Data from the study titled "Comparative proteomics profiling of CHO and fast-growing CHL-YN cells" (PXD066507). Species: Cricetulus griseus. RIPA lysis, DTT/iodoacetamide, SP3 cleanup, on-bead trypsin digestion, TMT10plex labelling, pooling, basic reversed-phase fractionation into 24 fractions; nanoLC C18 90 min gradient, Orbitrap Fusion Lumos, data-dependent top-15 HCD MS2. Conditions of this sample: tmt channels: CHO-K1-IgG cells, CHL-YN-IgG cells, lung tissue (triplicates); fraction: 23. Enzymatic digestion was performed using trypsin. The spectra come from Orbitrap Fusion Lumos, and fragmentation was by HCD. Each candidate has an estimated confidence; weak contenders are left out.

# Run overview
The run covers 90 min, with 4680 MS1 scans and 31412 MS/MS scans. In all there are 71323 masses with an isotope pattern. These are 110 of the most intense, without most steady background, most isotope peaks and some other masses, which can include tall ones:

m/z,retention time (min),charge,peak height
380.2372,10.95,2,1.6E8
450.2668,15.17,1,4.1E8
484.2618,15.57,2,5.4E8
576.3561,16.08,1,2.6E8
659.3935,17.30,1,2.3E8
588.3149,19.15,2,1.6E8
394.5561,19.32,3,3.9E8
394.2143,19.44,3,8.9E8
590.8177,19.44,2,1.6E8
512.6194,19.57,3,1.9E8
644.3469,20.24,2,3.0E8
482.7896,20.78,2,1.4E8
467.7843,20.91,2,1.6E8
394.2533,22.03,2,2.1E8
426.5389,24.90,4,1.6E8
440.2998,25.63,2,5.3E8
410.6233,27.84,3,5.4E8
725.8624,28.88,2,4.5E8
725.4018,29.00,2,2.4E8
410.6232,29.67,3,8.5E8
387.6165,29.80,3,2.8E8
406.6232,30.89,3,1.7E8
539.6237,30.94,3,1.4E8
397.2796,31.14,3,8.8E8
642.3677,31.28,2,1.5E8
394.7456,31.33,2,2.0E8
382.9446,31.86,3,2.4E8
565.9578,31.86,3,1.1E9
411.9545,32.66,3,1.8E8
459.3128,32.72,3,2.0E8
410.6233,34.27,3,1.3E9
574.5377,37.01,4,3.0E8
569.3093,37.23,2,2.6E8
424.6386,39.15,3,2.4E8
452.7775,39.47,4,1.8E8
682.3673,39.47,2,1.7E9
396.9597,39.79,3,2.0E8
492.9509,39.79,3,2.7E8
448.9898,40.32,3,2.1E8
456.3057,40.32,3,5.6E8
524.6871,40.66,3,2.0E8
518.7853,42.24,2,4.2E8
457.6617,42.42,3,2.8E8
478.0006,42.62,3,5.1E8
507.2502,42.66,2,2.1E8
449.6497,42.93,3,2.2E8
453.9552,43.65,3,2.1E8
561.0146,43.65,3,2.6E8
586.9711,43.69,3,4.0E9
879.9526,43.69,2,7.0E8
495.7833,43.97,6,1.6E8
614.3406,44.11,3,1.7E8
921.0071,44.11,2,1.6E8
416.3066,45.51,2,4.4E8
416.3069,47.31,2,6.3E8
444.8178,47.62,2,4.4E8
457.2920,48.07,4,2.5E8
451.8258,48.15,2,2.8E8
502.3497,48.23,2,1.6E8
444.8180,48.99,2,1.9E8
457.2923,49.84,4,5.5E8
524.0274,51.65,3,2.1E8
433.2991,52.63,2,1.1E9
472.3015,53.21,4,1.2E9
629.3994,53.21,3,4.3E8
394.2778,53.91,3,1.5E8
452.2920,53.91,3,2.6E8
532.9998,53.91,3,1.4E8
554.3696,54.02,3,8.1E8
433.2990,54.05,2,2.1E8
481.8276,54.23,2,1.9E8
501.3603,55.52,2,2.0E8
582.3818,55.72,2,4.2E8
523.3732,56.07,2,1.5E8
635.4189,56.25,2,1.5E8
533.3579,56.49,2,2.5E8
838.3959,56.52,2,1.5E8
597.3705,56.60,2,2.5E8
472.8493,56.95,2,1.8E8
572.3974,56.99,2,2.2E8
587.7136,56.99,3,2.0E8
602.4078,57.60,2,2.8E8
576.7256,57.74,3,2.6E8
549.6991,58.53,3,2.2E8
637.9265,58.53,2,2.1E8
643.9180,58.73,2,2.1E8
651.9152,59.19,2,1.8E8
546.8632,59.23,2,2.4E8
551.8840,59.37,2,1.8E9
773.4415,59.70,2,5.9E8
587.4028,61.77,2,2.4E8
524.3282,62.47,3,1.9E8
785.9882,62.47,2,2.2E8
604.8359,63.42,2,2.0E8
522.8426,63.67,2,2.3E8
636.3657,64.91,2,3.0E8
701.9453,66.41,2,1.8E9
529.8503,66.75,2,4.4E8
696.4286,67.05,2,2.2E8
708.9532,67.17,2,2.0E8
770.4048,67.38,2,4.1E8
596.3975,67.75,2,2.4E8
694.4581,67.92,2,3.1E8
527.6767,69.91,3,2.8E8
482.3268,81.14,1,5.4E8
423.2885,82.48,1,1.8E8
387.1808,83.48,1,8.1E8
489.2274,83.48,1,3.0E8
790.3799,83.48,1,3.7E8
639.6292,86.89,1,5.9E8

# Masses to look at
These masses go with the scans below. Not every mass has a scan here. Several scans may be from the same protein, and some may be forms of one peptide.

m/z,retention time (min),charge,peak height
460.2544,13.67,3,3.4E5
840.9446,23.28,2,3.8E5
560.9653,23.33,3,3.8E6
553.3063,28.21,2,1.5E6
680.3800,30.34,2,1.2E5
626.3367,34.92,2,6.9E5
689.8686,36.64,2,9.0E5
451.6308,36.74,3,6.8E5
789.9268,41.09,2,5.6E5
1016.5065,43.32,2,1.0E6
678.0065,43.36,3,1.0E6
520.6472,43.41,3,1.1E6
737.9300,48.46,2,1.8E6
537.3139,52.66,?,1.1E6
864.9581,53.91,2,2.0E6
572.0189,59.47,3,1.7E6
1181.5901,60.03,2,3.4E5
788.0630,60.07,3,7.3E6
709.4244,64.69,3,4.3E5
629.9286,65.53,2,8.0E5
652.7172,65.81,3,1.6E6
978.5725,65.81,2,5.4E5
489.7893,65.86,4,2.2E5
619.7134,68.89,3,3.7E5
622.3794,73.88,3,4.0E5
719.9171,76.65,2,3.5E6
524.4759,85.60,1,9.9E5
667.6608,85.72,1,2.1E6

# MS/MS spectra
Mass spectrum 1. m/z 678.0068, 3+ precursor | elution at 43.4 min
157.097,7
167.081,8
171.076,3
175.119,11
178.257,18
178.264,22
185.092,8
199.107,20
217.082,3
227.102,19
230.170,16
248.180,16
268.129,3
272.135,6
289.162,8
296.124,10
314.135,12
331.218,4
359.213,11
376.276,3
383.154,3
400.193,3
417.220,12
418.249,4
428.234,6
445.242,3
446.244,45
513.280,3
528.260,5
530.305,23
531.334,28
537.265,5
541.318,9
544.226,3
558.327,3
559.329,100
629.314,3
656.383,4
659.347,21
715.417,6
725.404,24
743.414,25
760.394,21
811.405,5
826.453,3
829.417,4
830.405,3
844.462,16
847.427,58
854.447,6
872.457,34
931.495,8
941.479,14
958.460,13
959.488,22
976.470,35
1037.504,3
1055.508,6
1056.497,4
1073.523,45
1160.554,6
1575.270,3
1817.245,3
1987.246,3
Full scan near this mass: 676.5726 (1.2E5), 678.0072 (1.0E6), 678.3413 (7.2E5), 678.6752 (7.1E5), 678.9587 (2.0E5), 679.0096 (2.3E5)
First choice: (tmt)-ESLPSESPESTELQNR (99%)
Source protein: Nesprin-2 (Syne2, A0A9J7G3Y9)
Ion assignments:
* 559.329 = b3
* 847.427 = y7
* 446.244 = b2
* 1073.523 = y9
* 976.470 = y8
* 872.457 = b6
* 531.334 = a3
* 743.414 = b5
* 725.404 = b5-H2O
* 530.305 = y4
* 959.488 = b7
* 659.347 = y5
* 760.394 = y6
* 199.107 = internal PE-CO
* 227.102 = internal PE
* 844.462 = a6
* 230.170 = intact tag
* 941.479 = b7-H2O
* 958.460 = y8-H2O
* 314.135 = internal PSE
* 417.220 = y3
* 359.213 = b1
* 175.119 = y1
* 296.124 = internal PSE-H2O
* 541.318 = b3-H2O
* 931.495 = a7
* 185.092 = internal PS
* 167.081 = internal PS-H2O
* 289.162 = y2
* 157.097 = internal PS-CO
* 715.417 = a5
* 1160.554 = y10
* 272.135 = y2-NH3
* 854.447 = b6-H2O
* 428.234 = b2-H2O
* 1055.508 = y9-H2O
* 537.265 = y9 2+
* 528.260 = y9-H2O 2+
* 331.218 = a1
* 1056.497 = y9-NH3
* 829.417 = y7-H2O
* 418.249 = a2
* 656.383 = b4
* 217.082 = internal SE
* 830.405 = y7-NH3
* 513.280 = y4-NH3
* 544.226 = internal PESTE
* 400.193 = y3-NH3

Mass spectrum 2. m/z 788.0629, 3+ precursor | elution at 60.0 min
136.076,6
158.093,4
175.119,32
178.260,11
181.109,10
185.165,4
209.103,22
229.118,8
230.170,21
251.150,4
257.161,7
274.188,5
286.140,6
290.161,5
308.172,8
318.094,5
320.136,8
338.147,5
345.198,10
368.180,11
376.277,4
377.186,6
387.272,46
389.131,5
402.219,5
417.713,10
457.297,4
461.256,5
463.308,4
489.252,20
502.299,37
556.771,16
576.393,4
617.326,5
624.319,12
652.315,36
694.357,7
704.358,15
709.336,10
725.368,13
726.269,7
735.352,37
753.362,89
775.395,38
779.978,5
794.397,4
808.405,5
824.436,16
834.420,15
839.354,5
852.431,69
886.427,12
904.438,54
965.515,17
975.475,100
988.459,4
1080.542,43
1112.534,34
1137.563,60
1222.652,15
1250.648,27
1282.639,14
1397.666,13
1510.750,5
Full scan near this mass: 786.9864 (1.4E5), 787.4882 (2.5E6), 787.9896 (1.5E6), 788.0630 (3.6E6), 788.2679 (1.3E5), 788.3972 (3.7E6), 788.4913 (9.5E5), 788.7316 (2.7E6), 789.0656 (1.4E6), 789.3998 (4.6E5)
First choice: (tmt)-DGSYTVIDGLHAEASDDLVR (99%)
Source protein: Mitochondrial intermediate peptidase (Mipep, G3H8R2)
Ion assignments:
* 975.475 = y9
* 753.362 = b5
* 852.431 = b6
* 1137.563 = b9
* 904.438 = y8
* 387.272 = y3
* 1080.542 = b8
* 775.395 = y7
* 502.299 = y4
* 735.352 = b5-H2O
* 652.315 = b4
* 1112.534 = y10
* 175.119 = y1
* 1250.648 = b10
* 209.103 = internal HA
* 230.170 = intact tag
* 489.252 = b3
* 965.515 = b7
* 824.436 = a6
* 556.771 = y10 2+
* 834.420 = b6-H2O
* 704.358 = y6
* 1222.652 = a10
* 1282.639 = y12
* 725.368 = a5
* 1397.666 = y13
* 624.319 = a4
* 886.427 = y8-H2O
* 345.198 = b1
* 181.109 = internal HA-CO
* 308.172 = internal GLH
* 320.136 = internal HAE-H2O
* 229.118 = internal ID
* 694.357 = b11 2+
* 257.161 = y2-NH3
* 286.140 = internal IDG
* 136.076 = Y immonium
* 318.094 = internal SDD
* 402.219 = b2
* 461.256 = a3
* 617.326 = y5
* 1510.750 = y14
* 338.147 = internal HAE
* 389.131 = internal ASDD
* 274.188 = y2
* 794.397 = b13 2+
* 158.093 = y1-NH3
* 251.150 = internal LH
* 988.459 = b17 2+

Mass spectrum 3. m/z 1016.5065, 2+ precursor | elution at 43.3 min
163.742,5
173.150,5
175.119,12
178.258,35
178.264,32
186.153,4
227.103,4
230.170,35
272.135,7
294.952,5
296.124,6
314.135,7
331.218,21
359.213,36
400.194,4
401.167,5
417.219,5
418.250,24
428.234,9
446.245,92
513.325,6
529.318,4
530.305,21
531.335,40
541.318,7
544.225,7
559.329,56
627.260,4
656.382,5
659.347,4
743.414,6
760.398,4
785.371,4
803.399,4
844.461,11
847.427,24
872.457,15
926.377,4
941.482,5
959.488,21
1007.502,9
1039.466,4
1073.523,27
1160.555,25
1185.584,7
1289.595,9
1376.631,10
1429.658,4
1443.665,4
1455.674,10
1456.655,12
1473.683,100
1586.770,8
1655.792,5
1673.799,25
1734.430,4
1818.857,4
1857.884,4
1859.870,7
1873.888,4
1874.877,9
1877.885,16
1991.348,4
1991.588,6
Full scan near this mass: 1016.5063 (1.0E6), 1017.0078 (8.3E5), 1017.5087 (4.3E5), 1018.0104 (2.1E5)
Same neutral mass as scan 1, in a different charge state and at about the same time. Recurring here: scan 1's y1, y3, y4, y5, y6, y7, y9 and y10.
First choice: (tmt)-ESLPSESPESTELQNR (99%)
Source protein: Nesprin-2 (Syne2, A0A9J7G3Y9)
Ion assignments:
* 1473.683 = y13
* 446.245 = b2
* 559.329 = b3
* 531.335 = a3
* 359.213 = b1
* 230.170 = intact tag
* 1073.523 = y9
* 1160.555 = y10
* 1673.799 = y15
* 418.250 = a2
* 847.427 = y7
* 959.488 = b7
* 331.218 = a1
* 530.305 = y4
* 872.457 = b6
* 1456.655 = y13-NH3
* 175.119 = y1
* 844.461 = a6
* 1376.631 = y12
* 1455.674 = y13-H2O
* 428.234 = b2-H2O
* 1007.502 = precursor-H2O 2+
* 1289.595 = y11
* 1586.770 = y14
* 314.135 = internal PSE
* 541.318 = b3-H2O
* 1185.584 = b9
* 272.135 = y2-NH3
* 544.225 = internal PESTE
* 743.414 = b5
* 296.124 = internal PSE-H2O
* 941.482 = b7-H2O
* 401.167 = internal PSES
* 1655.792 = y15-H2O
* 417.219 = y3
* 656.382 = b4
* 400.194 = y3-NH3
* 227.103 = internal PE
* 659.347 = y5
* 1857.884 = b15
* 760.398 = y6
* 785.371 = y14-NH3 2+
* 627.260 = internal PSESPE

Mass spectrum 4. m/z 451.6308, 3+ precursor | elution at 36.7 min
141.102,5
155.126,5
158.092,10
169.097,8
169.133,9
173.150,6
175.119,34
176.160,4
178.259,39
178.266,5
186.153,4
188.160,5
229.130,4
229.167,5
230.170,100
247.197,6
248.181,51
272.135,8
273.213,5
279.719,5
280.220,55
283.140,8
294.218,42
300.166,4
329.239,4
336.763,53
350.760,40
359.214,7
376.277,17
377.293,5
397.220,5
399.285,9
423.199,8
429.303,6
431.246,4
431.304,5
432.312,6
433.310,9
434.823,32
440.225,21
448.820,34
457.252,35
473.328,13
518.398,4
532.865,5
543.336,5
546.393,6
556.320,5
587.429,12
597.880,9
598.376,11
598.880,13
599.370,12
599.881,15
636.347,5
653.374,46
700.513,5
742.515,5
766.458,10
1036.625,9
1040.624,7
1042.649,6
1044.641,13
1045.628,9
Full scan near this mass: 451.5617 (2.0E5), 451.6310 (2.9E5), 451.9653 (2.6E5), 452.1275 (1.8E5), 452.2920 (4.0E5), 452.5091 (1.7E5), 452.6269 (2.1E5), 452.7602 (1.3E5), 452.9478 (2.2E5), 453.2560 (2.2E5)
First choice: (tmt)-K(tmt)IPVPANR (99%)
Source protein: RNA-binding protein PNO1 (Pno1, A0A8C2QEG5)
Ion assignments:
* 230.170 = intact tag
* 653.374 = y6
* 294.218 = b1 2+
* 350.760 = b2 2+
* 457.252 = y4
* 448.820 = b4 2+
* 175.119 = y1
* 440.225 = y4-NH3
* 587.429 = b1
* 158.092 = y1-NH3
* 766.458 = y7
* 399.285 = b3 2+
* 272.135 = y2-NH3
* 283.140 = internal PAN
* 532.865 = b6 2+
* 636.347 = y6-NH3
* 556.320 = y5
* 700.513 = b2
* 229.130 = y4 2+

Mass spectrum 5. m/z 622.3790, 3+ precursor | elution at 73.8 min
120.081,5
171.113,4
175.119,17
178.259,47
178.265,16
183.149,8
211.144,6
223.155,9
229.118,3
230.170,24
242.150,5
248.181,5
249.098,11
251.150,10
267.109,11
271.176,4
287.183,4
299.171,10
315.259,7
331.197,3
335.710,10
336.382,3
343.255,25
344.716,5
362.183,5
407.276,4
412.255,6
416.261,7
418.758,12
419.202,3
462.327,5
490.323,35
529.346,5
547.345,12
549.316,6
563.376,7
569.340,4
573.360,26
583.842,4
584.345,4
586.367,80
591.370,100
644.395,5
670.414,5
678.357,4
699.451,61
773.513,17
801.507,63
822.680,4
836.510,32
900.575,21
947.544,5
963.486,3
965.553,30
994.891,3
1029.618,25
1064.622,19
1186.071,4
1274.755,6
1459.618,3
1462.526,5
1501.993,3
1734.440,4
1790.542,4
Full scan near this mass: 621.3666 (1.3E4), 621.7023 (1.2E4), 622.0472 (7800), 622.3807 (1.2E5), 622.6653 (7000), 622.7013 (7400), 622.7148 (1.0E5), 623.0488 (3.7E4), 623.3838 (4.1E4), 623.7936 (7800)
First choice: (tmt)-IFTPIVEHLGLQIR (99%)
Source protein: RNA-binding protein PNO1 (Pno1, A0A8C2QEG5)
Ion assignments:
* 591.370 = b3
* 586.367 = y5
* 801.507 = b5
* 699.451 = y6
* 490.323 = b2
* 836.510 = y7
* 965.553 = y8
* 573.360 = b3-H2O
* 343.255 = b1
* 1029.618 = b7
* 230.170 = intact tag
* 900.575 = b6
* 1064.622 = y9
* 175.119 = y1
* 773.513 = a5
* 418.758 = y7 2+
* 267.109 = internal EH
* 249.098 = internal EH-H2O
* 299.171 = internal GLQ
* 251.150 = internal HL
* 223.155 = internal HL-CO
* 183.149 = internal PI-CO
* 315.259 = a1
* 563.376 = a3
* 416.261 = y3
* 1274.755 = y11
* 412.255 = internal LGLQ
* 211.144 = internal PI
* 529.346 = y4
* 947.544 = y8-H2O
* 670.414 = b4-H2O
* 120.081 = F immonium
* 242.150 = internal LQ
* 462.327 = a2
* 171.113 = internal LG
* 569.340 = y5-NH3
* 271.176 = y2-NH3
* 584.345 = b8 2+ isotope
* 583.842 = b8 2+
* 229.118 = internal VE

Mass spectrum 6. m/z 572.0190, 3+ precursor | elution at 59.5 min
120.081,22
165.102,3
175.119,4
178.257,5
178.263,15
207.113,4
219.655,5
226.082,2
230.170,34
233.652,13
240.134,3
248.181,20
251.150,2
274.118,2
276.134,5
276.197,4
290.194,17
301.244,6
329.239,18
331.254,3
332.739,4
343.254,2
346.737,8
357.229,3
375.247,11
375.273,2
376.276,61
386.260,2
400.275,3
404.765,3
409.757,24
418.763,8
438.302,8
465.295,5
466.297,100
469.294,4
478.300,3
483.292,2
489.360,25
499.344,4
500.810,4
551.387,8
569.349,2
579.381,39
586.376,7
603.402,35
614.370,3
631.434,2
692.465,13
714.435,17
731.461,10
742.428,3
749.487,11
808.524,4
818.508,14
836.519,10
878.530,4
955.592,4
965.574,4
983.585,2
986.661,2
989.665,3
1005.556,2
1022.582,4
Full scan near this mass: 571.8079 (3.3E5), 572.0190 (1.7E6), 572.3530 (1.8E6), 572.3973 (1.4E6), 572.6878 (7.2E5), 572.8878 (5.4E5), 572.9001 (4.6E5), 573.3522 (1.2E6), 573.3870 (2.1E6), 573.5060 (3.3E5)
First choice: (tmt)-VHILGSFQNIK(tmt) (99%)
Source protein: RNA-binding protein PNO1 (Pno1, A0A8C2QEG5)
Ion assignments:
* 466.297 = b2
* 376.276 = y1
* 579.381 = b3
* 603.402 = y3
* 230.170 = intact tag
* 489.360 = y2
* 409.757 = b6-H2O 2+
* 120.081 = F immonium
* 329.239 = b1
* 290.194 = b3 2+
* 714.435 = y4-NH3
* 818.508 = b6-H2O
* 233.652 = b2 2+
* 692.465 = b4
* 375.247 = b5 2+
* 749.487 = b5
* 731.461 = y4
* 836.519 = b6
* 346.737 = b4 2+
* 418.763 = b6 2+
* 551.387 = a3
* 438.302 = a2
* 586.376 = y3-NH3
* 301.244 = a1
* 276.134 = internal FQ
* 808.524 = a6
* 1022.582 = y7
* 955.592 = a7
* 878.530 = y5
* 983.585 = b7
* 1005.556 = y7-NH3
* 251.150 = internal HI

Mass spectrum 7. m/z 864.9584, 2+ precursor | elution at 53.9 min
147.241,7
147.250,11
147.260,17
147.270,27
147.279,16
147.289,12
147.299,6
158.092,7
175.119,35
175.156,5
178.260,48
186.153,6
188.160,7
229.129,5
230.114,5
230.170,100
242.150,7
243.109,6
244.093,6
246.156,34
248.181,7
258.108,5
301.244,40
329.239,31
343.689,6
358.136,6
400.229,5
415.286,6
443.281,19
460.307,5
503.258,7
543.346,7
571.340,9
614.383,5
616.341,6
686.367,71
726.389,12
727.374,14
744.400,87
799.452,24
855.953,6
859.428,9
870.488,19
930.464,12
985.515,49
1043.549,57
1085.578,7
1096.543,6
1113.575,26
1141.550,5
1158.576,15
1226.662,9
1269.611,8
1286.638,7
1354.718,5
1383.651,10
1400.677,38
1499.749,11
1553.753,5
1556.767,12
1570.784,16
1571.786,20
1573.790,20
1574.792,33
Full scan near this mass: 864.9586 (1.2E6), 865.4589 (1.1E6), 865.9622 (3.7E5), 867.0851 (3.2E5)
First choice: (tmt)-VNQDLADQLQEAR (99%)
Source protein: Nesprin-2 (Syne2, A0A9J7G3Y9)
Ion assignments:
* 230.170 = intact tag
* 744.400 = y6
* 686.367 = b4
* 1043.549 = y9
* 985.515 = b7
* 301.244 = a1
* 1400.677 = y12
* 175.119 = y1
* 246.156 = y2
* 329.239 = b1
* 1113.575 = b8
* 799.452 = b5
* 870.488 = b6
* 443.281 = b2
* 1158.576 = y10
* 727.374 = y6-NH3
* 726.389 = y6-H2O
* 930.464 = y8
* 1383.651 = y12-NH3
* 1226.662 = b9
* 571.340 = b3
* 859.428 = y7
* 1269.611 = y11-NH3
* 543.346 = a3
* 1286.638 = y11
* 242.150 = internal QL
* 158.092 = y1-NH3
* 1085.578 = a8
* 503.258 = y4
* 243.109 = internal NQ
* 855.953 = precursor-H2O 2+
* 358.136 = internal NQD
* 616.341 = y5
* 415.286 = a2
* 244.093 = internal QD
* 1096.543 = b8-NH3
* 230.114 = internal QE-CO
* 258.108 = internal QE
* 229.129 = y2-NH3
* 1354.718 = b10
* 1141.550 = y10-NH3

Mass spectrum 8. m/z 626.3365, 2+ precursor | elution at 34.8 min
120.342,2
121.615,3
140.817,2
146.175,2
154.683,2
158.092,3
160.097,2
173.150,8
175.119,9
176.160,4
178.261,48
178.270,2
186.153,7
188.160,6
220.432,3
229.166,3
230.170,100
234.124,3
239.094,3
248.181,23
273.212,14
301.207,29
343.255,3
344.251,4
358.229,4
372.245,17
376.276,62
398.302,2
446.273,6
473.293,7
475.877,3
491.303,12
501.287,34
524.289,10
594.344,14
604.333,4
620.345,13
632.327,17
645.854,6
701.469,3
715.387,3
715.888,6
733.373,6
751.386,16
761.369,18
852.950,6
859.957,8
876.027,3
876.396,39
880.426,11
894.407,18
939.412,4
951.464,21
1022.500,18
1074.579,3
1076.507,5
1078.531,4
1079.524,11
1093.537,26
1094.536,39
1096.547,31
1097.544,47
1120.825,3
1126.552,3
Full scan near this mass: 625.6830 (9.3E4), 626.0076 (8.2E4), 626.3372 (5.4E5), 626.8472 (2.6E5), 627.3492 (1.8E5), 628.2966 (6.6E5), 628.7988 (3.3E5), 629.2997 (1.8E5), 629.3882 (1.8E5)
First choice: (tmt)-AAEMEDK(tmt) (99%)
Source protein: Nesprin-2 (Syne2, A0A9J7G3Y9)
Ion assignments:
* 230.170 = intact tag
* 376.276 = y1
* 876.396 = b6
* 501.287 = b3
* 301.207 = b1
* 951.464 = y6
* 761.369 = b5
* 632.327 = b4
* 372.245 = b2
* 751.386 = y4
* 273.212 = a1
* 620.345 = y3
* 491.303 = y2
* 880.426 = y5
* 473.293 = a3
* 733.373 = y4-H2O
* 344.251 = a2
* 604.333 = a4

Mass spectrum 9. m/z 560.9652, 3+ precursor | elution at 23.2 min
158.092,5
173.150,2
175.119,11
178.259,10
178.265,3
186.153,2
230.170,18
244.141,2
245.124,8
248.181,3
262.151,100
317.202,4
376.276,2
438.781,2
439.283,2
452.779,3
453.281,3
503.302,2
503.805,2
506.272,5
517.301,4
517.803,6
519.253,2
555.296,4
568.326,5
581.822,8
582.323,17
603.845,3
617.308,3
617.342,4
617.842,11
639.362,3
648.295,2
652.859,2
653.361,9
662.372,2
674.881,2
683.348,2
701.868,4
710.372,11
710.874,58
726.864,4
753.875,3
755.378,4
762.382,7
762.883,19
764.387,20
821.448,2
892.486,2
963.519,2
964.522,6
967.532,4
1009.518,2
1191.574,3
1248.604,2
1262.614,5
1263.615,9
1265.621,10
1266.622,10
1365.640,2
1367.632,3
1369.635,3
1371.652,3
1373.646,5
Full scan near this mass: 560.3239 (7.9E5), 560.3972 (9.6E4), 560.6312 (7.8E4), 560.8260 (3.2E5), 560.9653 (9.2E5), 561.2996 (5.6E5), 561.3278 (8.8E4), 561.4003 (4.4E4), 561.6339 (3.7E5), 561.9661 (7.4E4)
First choice: (tmt)-STK(tmt)EEEAADSR (99%)
Source protein: Nesprin-2 (Syne2, A0A9J7G3Y9)
Ion assignments:
* 262.151 = y2
* 230.170 = intact tag
* 175.119 = y1
* 710.372 = b9 2+
* 581.822 = b6 2+
* 245.124 = y2-NH3
* 158.092 = y1-NH3
* 617.342 = b7 2+
* 517.301 = b5 2+
* 317.202 = b1
* 452.779 = b4 2+
* 519.253 = y5
* 244.141 = y2-H2O
* 648.295 = y6
* 652.859 = b8 2+

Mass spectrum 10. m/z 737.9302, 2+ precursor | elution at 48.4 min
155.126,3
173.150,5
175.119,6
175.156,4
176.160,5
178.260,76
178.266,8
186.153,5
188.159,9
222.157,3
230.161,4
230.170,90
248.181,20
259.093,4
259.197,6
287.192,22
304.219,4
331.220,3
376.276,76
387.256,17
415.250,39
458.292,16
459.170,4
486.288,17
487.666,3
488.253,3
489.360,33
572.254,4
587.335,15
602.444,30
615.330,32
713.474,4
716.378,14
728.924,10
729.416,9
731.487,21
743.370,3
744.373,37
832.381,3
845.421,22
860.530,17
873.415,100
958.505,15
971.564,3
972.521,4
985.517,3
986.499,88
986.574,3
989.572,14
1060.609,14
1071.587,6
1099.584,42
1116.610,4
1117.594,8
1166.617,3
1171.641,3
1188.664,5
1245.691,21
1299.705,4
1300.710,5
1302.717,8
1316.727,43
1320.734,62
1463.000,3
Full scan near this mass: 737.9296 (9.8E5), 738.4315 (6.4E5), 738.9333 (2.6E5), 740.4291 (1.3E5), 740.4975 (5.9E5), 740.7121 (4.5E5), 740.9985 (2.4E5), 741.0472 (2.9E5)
First choice: (tmt)-GQAEEELIK(tmt) (99%)
Source protein: Leucine rich repeat containing 45 (Lrrc45, G3GXC7)
Ion assignments:
* 873.415 = b6
* 230.170 = intact tag
* 986.499 = b7
* 376.276 = y1
* 1099.584 = b8
* 415.250 = b2
* 744.373 = b5
* 489.360 = y2
* 615.330 = b4
* 602.444 = y3
* 845.421 = a6
* 287.192 = b1
* 731.487 = y4
* 486.288 = b3
* 860.530 = y5
* 387.256 = a2
* 458.292 = a3
* 958.505 = a7
* 587.335 = a4
* 1060.609 = y7
* 989.572 = y6
* 716.378 = a5
* 728.924 = precursor-H2O 2+
* 729.416 = precursor-NH3 2+
* 1071.587 = a8
* 259.197 = a1
* 1188.664 = y8
* 259.093 = internal EE
* 713.474 = y4-H2O
* 459.170 = internal AEEE
* 1171.641 = y8-NH3
* 971.564 = y6-H2O

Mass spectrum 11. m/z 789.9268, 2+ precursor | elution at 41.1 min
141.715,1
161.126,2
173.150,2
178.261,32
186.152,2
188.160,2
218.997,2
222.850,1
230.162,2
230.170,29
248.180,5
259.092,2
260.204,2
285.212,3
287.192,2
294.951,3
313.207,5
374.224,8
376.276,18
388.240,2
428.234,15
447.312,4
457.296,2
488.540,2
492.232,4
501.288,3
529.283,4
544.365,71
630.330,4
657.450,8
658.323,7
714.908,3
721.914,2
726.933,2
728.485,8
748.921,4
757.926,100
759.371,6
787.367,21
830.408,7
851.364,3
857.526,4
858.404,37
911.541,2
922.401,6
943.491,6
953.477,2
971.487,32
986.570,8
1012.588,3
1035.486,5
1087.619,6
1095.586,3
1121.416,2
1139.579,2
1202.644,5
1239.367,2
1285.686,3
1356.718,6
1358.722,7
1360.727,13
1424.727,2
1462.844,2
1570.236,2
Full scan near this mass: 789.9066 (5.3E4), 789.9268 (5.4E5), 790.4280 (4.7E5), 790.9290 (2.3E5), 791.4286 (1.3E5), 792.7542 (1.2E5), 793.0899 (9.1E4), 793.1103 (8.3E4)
First choice: (tmt)-M(ox)DTEEALPAK(tmt) (99%)
Source protein: RNA-binding protein PNO1 (Pno1, A0A8C2QEG5)
Ion assignments:
* 757.926 = precursor-CH4SO 2+
* 544.365 = y3
* 858.404 = b6-CH4SO
* 971.487 = b7-CH4SO
* 230.170 = intact tag
* 787.367 = b5-CH4SO
* 376.276 = y1
* 428.234 = b2-CH4SO
* 728.485 = y5
* 986.570 = y7
* 657.450 = y4
* 658.323 = b4-CH4SO
* 1087.619 = y8
* 922.401 = b6
* 1035.486 = b7
* 1202.644 = y9
* 857.526 = y6
* 447.312 = y2
* 492.232 = b2
* 529.283 = b3-CH4SO
* 851.364 = b5
* 1139.579 = b9-CH4SO

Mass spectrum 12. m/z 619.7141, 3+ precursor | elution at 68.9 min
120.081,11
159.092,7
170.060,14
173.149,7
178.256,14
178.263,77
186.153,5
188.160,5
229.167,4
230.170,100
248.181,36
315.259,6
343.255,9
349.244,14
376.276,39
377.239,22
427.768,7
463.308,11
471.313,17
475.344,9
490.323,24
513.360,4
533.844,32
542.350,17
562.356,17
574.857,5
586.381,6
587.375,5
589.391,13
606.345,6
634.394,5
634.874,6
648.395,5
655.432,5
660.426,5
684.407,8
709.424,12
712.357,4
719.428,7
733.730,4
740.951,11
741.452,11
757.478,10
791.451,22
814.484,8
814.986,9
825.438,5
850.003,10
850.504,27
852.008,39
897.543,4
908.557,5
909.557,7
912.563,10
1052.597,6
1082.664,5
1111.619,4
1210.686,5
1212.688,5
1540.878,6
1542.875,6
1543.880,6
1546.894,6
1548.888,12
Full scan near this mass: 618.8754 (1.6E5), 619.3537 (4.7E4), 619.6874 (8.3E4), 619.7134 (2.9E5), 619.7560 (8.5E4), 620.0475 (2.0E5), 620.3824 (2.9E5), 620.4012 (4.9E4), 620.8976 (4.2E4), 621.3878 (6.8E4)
First choice: (tmt)-FLVSDK(tmt)FWK(tmt) (99%)
Source protein: Dipeptidyl peptidase 2 (Dpp7, G3IN86)
Ion assignments:
* 230.170 = intact tag
* 376.276 = y1
* 533.844 = y4 2+
* 490.323 = b2
* 791.451 = b5
* 377.239 = b1
* 562.356 = y2
* 349.244 = a1
* 589.391 = b3
* 709.424 = y3
* 741.452 = y8 2+ isotope
* 740.951 = y8 2+
* 120.081 = F immonium
* 684.407 = y7 2+
* 159.092 = W immonium
* 634.874 = y6 2+
* 574.857 = b6 2+
* 648.395 = b7 2+

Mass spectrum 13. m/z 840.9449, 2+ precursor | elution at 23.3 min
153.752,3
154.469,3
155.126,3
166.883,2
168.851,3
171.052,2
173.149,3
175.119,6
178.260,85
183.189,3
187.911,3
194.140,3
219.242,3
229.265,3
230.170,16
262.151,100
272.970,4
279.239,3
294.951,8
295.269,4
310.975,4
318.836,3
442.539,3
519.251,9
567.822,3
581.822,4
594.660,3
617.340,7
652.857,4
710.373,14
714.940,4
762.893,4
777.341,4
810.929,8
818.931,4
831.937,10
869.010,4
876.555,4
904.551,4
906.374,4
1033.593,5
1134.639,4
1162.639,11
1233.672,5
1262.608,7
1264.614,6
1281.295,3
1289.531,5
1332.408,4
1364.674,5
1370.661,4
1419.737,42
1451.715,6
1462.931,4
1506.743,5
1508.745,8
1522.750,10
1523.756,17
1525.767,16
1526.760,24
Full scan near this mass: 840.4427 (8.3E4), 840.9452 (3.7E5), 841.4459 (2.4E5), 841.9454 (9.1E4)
Same neutral mass as scan 9, at another charge and at about the same time. The peaks in common include that scan's b6 2+, b7 2+, b8 2+, b9 2+, y1, y2 and y5.
First choice: (tmt)-STK(tmt)EEEAADSR (99%)
Source protein: Nesprin-2 (Syne2, A0A9J7G3Y9)
Ion assignments:
* 262.151 = y2
* 1419.737 = b9
* 230.170 = intact tag
* 710.373 = b9 2+
* 1162.639 = b6
* 831.937 = precursor-H2O 2+
* 519.251 = y5
* 617.340 = b7 2+
* 175.119 = y1
* 1233.672 = b7
* 1033.593 = b5
* 1364.674 = y10
* 581.822 = b6 2+
* 904.551 = b4
* 906.374 = y8
* 876.555 = a4
* 1134.639 = a6
* 652.857 = b8 2+
* 777.341 = y7

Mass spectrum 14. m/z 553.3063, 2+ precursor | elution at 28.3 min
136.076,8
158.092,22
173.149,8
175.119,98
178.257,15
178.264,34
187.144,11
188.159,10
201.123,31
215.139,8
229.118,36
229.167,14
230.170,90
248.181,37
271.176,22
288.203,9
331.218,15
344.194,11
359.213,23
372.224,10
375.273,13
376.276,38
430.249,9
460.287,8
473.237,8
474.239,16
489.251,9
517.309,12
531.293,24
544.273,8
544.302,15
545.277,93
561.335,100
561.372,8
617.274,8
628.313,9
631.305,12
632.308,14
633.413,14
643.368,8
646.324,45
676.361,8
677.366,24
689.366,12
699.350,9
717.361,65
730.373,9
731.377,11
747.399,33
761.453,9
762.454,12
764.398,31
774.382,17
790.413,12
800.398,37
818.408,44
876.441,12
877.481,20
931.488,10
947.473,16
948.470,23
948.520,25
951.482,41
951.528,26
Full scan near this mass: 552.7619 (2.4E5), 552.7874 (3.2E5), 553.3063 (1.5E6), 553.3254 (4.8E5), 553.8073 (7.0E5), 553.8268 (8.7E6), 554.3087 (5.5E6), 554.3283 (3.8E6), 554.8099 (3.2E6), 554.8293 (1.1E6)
First choice: (tmt)-EADTATLR (99%)
Source protein: Nesprin-2 (Syne2, A0A9J7G3Y9)
Ion assignments:
* 561.335 = y5
* 175.119 = y1
* 545.277 = b3
* 230.170 = intact tag
* 717.361 = b5
* 646.324 = b4
* 818.408 = b6
* 800.398 = b6-H2O
* 747.399 = y7
* 359.213 = b1
* 158.092 = y1-NH3
* 271.176 = y2-NH3
* 544.302 = precursor-H2O 2+
* 331.218 = a1
* 790.413 = a6
* 689.366 = a5
* 187.144 = internal TL-CO
* 931.488 = b7
* 372.224 = y3-NH3
* 288.203 = y2
* 730.373 = y7-NH3
* 430.249 = b2
* 628.313 = b4-H2O
* 699.350 = b5-H2O
* 676.361 = y6
* 215.139 = internal TL
* 460.287 = y4

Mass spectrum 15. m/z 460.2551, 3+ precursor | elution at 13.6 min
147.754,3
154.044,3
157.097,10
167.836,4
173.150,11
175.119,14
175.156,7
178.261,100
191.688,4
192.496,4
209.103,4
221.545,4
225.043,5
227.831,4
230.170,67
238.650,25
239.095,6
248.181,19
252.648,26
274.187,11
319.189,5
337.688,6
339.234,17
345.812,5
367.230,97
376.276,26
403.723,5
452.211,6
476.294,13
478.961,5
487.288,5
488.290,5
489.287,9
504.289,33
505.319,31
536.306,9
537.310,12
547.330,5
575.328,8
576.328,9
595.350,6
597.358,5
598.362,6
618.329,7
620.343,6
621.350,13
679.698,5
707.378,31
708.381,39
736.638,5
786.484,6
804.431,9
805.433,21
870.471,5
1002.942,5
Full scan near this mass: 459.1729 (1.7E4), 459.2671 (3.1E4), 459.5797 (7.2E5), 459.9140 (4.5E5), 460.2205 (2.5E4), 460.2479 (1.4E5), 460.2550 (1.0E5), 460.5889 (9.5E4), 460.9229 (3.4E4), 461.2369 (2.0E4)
First choice: (tmt)-HHAPSDEK(tmt) (95%)
Source protein: Nesprin-2 (Syne2, A0A9J7G3Y9)
Ion assignments:
* 367.230 = b1
* 230.170 = intact tag
* 504.289 = b2
* 707.378 = y4
* 505.319 = y2
* 376.276 = y1
* 252.648 = b2 2+
* 339.234 = a1
* 476.294 = a2
* 804.431 = y5
* 575.328 = b3
* 620.343 = y3
* 488.290 = y2-NH3
* 547.330 = a3

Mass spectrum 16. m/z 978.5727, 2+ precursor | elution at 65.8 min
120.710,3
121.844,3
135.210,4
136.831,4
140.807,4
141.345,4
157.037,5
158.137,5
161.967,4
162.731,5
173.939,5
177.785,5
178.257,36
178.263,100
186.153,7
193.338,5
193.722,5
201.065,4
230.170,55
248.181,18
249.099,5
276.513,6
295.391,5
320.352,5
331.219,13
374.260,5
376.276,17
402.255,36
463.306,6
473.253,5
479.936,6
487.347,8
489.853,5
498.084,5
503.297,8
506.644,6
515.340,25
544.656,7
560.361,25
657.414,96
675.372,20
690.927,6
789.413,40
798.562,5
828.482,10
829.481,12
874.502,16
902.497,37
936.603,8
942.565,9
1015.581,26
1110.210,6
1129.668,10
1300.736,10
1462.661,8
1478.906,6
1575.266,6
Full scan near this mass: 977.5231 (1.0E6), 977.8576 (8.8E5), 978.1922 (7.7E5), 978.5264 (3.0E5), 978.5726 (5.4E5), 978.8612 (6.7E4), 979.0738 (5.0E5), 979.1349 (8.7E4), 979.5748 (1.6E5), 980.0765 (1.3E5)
First choice: (tmt)-TAIC(cam)NLILGNPPSK(tmt) (99%)
Source protein: RNA-binding protein PNO1 (Pno1, A0A8C2QEG5)
Ion assignments:
* 657.414 = y4
* 230.170 = intact tag
* 789.413 = b5
* 902.497 = b6
* 402.255 = b2
* 1015.581 = b7
* 560.361 = y3
* 515.340 = b3
* 675.372 = b4
* 376.276 = y1
* 874.502 = a6
* 331.219 = b1
* 828.482 = y6
* 487.347 = a3
* 463.306 = y2
* 374.260 = a2

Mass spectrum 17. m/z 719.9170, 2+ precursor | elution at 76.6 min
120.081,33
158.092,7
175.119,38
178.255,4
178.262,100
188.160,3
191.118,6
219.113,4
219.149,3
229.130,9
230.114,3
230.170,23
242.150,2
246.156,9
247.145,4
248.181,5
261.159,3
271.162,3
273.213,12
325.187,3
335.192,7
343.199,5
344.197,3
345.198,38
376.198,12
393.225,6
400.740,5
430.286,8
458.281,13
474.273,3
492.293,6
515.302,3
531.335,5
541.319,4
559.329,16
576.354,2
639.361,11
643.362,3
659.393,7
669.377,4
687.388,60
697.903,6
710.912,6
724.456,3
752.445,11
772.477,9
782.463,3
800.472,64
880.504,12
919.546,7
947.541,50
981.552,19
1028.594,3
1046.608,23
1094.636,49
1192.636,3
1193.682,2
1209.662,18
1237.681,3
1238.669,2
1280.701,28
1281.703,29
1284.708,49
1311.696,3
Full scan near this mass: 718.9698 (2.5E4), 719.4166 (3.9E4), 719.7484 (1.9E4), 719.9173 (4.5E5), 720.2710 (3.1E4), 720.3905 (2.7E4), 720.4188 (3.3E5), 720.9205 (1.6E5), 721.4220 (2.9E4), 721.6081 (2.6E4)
First choice: (tmt)-DLTQLFVFAR (99%)
Source protein: Dipeptidyl peptidase 2 (Dpp7, G3IN86)
Ion assignments:
* 800.472 = b5
* 687.388 = b4
* 947.541 = b6
* 1094.636 = y9
* 345.198 = b1
* 175.119 = y1
* 120.081 = F immonium
* 230.170 = intact tag
* 1046.608 = b7
* 981.552 = y8
* 559.329 = b3
* 458.281 = b2
* 376.198 = y3-NH3
* 880.504 = y7
* 752.445 = y6
* 639.361 = y5
* 772.477 = a5
* 246.156 = y2
* 229.130 = y2-NH3
* 430.286 = a2
* 158.092 = y1-NH3
* 659.393 = a4
* 919.546 = a6
* 492.293 = y4
* 710.912 = precursor-H2O 2+
* 393.225 = y3
* 191.118 = internal FA-CO
* 531.335 = a3
* 343.199 = internal LTQ
* 219.113 = internal FA
* 247.145 = internal FV
* 541.319 = b3-H2O
* 669.377 = b4-H2O
* 230.114 = internal TQ
* 219.149 = internal FV-CO
* 325.187 = internal LTQ-H2O
* 782.463 = b5-H2O
* 261.159 = internal LF
* 1028.594 = b7-H2O
* 242.150 = internal QL
* 1193.682 = b8

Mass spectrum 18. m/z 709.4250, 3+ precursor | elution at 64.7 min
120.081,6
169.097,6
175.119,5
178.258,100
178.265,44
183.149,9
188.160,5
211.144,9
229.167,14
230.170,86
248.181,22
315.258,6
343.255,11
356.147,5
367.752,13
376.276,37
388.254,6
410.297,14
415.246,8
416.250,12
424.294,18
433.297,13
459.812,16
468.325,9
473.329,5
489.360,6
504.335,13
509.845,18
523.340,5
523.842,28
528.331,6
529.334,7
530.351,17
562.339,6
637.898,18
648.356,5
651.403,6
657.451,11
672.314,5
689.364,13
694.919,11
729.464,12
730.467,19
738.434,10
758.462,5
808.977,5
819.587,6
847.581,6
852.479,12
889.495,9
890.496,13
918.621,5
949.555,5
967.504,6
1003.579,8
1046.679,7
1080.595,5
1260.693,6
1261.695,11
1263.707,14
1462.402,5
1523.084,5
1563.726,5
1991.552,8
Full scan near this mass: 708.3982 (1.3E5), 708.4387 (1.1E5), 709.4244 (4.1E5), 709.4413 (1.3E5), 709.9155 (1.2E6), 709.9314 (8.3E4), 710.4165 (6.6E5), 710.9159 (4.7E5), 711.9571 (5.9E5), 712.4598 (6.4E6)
First choice: (tmt)-K(tmt)FLAQLDNSFQK(tmt) (99%)
Source protein: Nesprin-2 (Syne2, A0A9J7G3Y9)
Ion assignments:
* 230.170 = intact tag
* 376.276 = y1
* 523.842 = b5 2+
* 424.294 = b3 2+
* 637.898 = b7 2+
* 459.812 = b4 2+
* 504.335 = y2
* 367.752 = b2 2+
* 852.479 = y5
* 694.919 = b8 2+
* 738.434 = y4
* 1046.679 = b5
* 967.504 = y6
* 847.581 = b3
* 120.081 = F immonium
* 651.403 = y3
* 819.587 = a3
* 918.621 = b4
* 1080.595 = y7

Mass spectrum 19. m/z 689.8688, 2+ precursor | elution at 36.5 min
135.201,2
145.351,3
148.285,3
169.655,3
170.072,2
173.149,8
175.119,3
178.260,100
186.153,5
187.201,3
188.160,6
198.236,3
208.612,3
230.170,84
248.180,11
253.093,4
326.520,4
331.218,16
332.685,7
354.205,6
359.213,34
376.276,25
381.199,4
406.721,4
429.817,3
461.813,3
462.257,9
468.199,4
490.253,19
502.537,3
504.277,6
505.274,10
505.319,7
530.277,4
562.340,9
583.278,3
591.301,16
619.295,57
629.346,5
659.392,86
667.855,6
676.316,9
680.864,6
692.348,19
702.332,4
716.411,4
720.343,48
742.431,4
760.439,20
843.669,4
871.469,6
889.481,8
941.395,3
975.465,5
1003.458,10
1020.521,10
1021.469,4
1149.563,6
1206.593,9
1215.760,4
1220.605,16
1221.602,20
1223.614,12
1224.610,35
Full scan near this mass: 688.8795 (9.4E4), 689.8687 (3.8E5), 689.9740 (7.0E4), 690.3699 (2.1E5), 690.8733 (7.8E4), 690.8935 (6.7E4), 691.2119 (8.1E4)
First choice: (tmt)-EMETPGEK(tmt) (99%)
Source protein: Nesprin-2 (Syne2, A0A9J7G3Y9)
Ion assignments:
* 659.392 = y4
* 230.170 = intact tag
* 619.295 = b3
* 720.343 = b4
* 359.213 = b1
* 376.276 = y1
* 760.439 = y5
* 490.253 = b2
* 692.348 = a4
* 591.301 = a3
* 331.218 = a1
* 1020.521 = y7
* 1003.458 = b7
* 462.257 = a2
* 562.340 = y3
* 889.481 = y6
* 505.319 = y2
* 680.864 = precursor-H2O 2+
* 871.469 = y6-H2O
* 975.465 = a7
* 702.332 = b4-H2O
* 742.431 = y5-H2O

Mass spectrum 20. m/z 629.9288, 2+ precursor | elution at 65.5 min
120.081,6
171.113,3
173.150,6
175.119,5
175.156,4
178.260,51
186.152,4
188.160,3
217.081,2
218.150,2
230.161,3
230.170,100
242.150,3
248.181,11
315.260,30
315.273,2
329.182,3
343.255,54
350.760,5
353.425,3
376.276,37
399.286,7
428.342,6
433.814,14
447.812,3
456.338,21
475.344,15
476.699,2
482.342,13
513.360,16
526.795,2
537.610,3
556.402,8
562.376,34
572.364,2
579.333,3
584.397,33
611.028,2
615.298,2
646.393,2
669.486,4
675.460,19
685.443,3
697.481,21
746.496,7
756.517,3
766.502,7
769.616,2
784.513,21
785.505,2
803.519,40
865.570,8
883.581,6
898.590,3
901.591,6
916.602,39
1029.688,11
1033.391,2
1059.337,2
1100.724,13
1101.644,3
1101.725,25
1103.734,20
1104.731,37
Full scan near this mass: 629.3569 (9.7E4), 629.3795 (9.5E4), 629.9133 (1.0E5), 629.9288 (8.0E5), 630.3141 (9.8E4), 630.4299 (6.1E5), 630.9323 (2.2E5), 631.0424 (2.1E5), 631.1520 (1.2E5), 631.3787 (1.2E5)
First choice: (tmt)-LLGALSVK(tmt) (99%)
Source protein: Nesprin-2 (Syne2, A0A9J7G3Y9)
Ion assignments:
* 230.170 = intact tag
* 343.255 = b1
* 803.519 = y6
* 916.602 = y7
* 376.276 = y1
* 562.376 = y3
* 584.397 = b4
* 315.260 = a1
* 784.513 = b6
* 697.481 = b5
* 456.338 = b2
* 675.460 = y4
* 513.360 = b3
* 475.344 = y2
* 556.402 = a4
* 865.570 = b7-H2O
* 766.502 = b6-H2O
* 746.496 = y5
* 883.581 = b7
* 428.342 = a2
* 669.486 = a5
* 329.182 = internal GALS
* 756.517 = a6
* 242.150 = internal LGA
* 171.113 = internal LG
* 898.590 = y7-H2O
* 785.505 = y6-H2O

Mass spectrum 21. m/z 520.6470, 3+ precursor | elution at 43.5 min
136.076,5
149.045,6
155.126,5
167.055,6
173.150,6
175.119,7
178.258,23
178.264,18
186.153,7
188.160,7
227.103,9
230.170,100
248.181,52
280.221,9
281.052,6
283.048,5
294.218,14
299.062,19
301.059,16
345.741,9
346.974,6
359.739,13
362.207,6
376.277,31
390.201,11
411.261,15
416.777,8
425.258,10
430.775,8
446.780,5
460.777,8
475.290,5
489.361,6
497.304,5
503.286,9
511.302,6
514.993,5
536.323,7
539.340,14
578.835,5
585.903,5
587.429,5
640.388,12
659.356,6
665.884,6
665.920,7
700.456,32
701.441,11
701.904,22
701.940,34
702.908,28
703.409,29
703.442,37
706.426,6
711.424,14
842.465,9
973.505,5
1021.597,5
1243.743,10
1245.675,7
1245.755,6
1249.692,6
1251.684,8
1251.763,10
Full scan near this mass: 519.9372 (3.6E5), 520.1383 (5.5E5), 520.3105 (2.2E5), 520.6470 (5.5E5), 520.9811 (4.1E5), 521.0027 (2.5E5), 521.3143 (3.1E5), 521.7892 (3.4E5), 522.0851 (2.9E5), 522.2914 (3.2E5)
First choice: (tmt)-K(tmt)MMATYK(tmt) (99%)
Source protein: Succinate dehydrogenase [ubiquinone] iron-sulfur subunit, mitochondrial (Sdhb, A0A3L7I8S0)
Ion assignments:
* 230.170 = intact tag
* 700.456 = b2-H2O
* 376.277 = y1
* 711.424 = y4
* 294.218 = b1 2+
* 539.340 = y2
* 359.739 = b2 2+
* 640.388 = y3
* 701.441 = b2-NH3
* 425.258 = b3 2+
* 842.465 = y5
* 460.777 = b4 2+
* 511.302 = b5 2+
* 973.505 = y6
* 136.076 = Y immonium
* 1021.597 = b5
* 587.429 = b1

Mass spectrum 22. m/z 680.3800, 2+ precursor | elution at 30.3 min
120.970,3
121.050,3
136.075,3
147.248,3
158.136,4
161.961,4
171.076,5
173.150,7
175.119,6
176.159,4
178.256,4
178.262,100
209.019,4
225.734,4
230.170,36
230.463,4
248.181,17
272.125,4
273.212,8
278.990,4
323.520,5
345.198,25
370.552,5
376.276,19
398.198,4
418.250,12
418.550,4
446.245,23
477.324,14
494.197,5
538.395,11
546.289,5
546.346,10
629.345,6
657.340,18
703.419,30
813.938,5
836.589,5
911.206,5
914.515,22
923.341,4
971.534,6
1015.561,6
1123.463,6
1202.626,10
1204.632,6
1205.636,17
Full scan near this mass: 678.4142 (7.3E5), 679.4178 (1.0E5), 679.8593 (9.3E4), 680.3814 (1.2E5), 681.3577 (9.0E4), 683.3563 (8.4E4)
First choice: (tmt)-DTPNPETK(tmt) (95%)
Source protein: Nesprin-2 (Syne2, A0A9J7G3Y9)
Ion assignments:
* 230.170 = intact tag
* 703.419 = y4
* 345.198 = b1
* 446.245 = b2
* 914.515 = y6
* 376.276 = y1
* 657.340 = b4
* 477.324 = y2
* 418.250 = a2
* 629.345 = a4
* 1015.561 = y7

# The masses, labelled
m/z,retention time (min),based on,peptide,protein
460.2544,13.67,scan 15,(tmt)-HHAPSDEK(tmt),Syne2
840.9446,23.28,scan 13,(tmt)-STK(tmt)EEEAADSR,Syne2
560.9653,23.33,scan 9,(tmt)-STK(tmt)EEEAADSR,Syne2
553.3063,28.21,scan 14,(tmt)-EADTATLR,Syne2
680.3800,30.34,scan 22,(tmt)-DTPNPETK(tmt),Syne2
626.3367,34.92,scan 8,(tmt)-AAEMEDK(tmt),Syne2
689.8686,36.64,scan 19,(tmt)-EMETPGEK(tmt),Syne2
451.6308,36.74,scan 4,(tmt)-K(tmt)IPVPANR,Pno1
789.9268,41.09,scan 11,(tmt)-M(ox)DTEEALPAK(tmt),Pno1
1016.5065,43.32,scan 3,(tmt)-ESLPSESPESTELQNR,Syne2
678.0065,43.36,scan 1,(tmt)-ESLPSESPESTELQNR,Syne2
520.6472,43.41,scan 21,(tmt)-K(tmt)MMATYK(tmt),Sdhb
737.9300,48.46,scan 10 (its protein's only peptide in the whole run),(tmt)-GQAEEELIK(tmt),Lrrc45 (rests on one peptide)
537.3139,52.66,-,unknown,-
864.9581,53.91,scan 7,(tmt)-VNQDLADQLQEAR,Syne2
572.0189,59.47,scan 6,(tmt)-VHILGSFQNIK(tmt),Pno1
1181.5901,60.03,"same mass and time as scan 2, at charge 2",(tmt)-DGSYTVIDGLHAEASDDLVR,Mipep
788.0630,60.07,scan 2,(tmt)-DGSYTVIDGLHAEASDDLVR,Mipep
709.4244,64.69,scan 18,(tmt)-K(tmt)FLAQLDNSFQK(tmt),Syne2
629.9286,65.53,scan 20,(tmt)-LLGALSVK(tmt),Syne2
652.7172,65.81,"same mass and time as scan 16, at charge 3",(tmt)-TAIC(cam)NLILGNPPSK(tmt),Pno1
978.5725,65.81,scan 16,(tmt)-TAIC(cam)NLILGNPPSK(tmt),Pno1
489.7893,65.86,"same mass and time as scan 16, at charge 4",(tmt)-TAIC(cam)NLILGNPPSK(tmt),Pno1
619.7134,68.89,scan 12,(tmt)-FLVSDK(tmt)FWK(tmt),Dpp7
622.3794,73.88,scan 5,(tmt)-IFTPIVEHLGLQIR,Pno1
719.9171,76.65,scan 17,(tmt)-DLTQLFVFAR,Dpp7
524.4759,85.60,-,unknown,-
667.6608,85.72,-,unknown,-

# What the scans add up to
- Scans 1, 3, 7, 8, 9, 13, 14, 15, 18, 19, 20 and 22: 10 peptides of Nesprin-2 (Syne2, A0A9J7G3Y9). These scans cover residues 532-543, 900-907, 1399-1406, 1965-1972, 5017-5024, 5366-5378, 5768-5775, 5987-5993, 6640-6655 and 6828-6838 of its 6911 residues.
- Scans 4, 5, 6, 11 and 16: 5 peptides of RNA-binding protein PNO1 (Pno1, A0A8C2QEG5). These scans cover residues 46-55, 76-83, 94-107, 208-218 and 222-235 of its 251 residues.
- Scans 12 and 17: 2 peptides of Dipeptidyl peptidase 2 (Dpp7, G3IN86). These scans cover residues 67-75 and 264-273 of its 506 residues.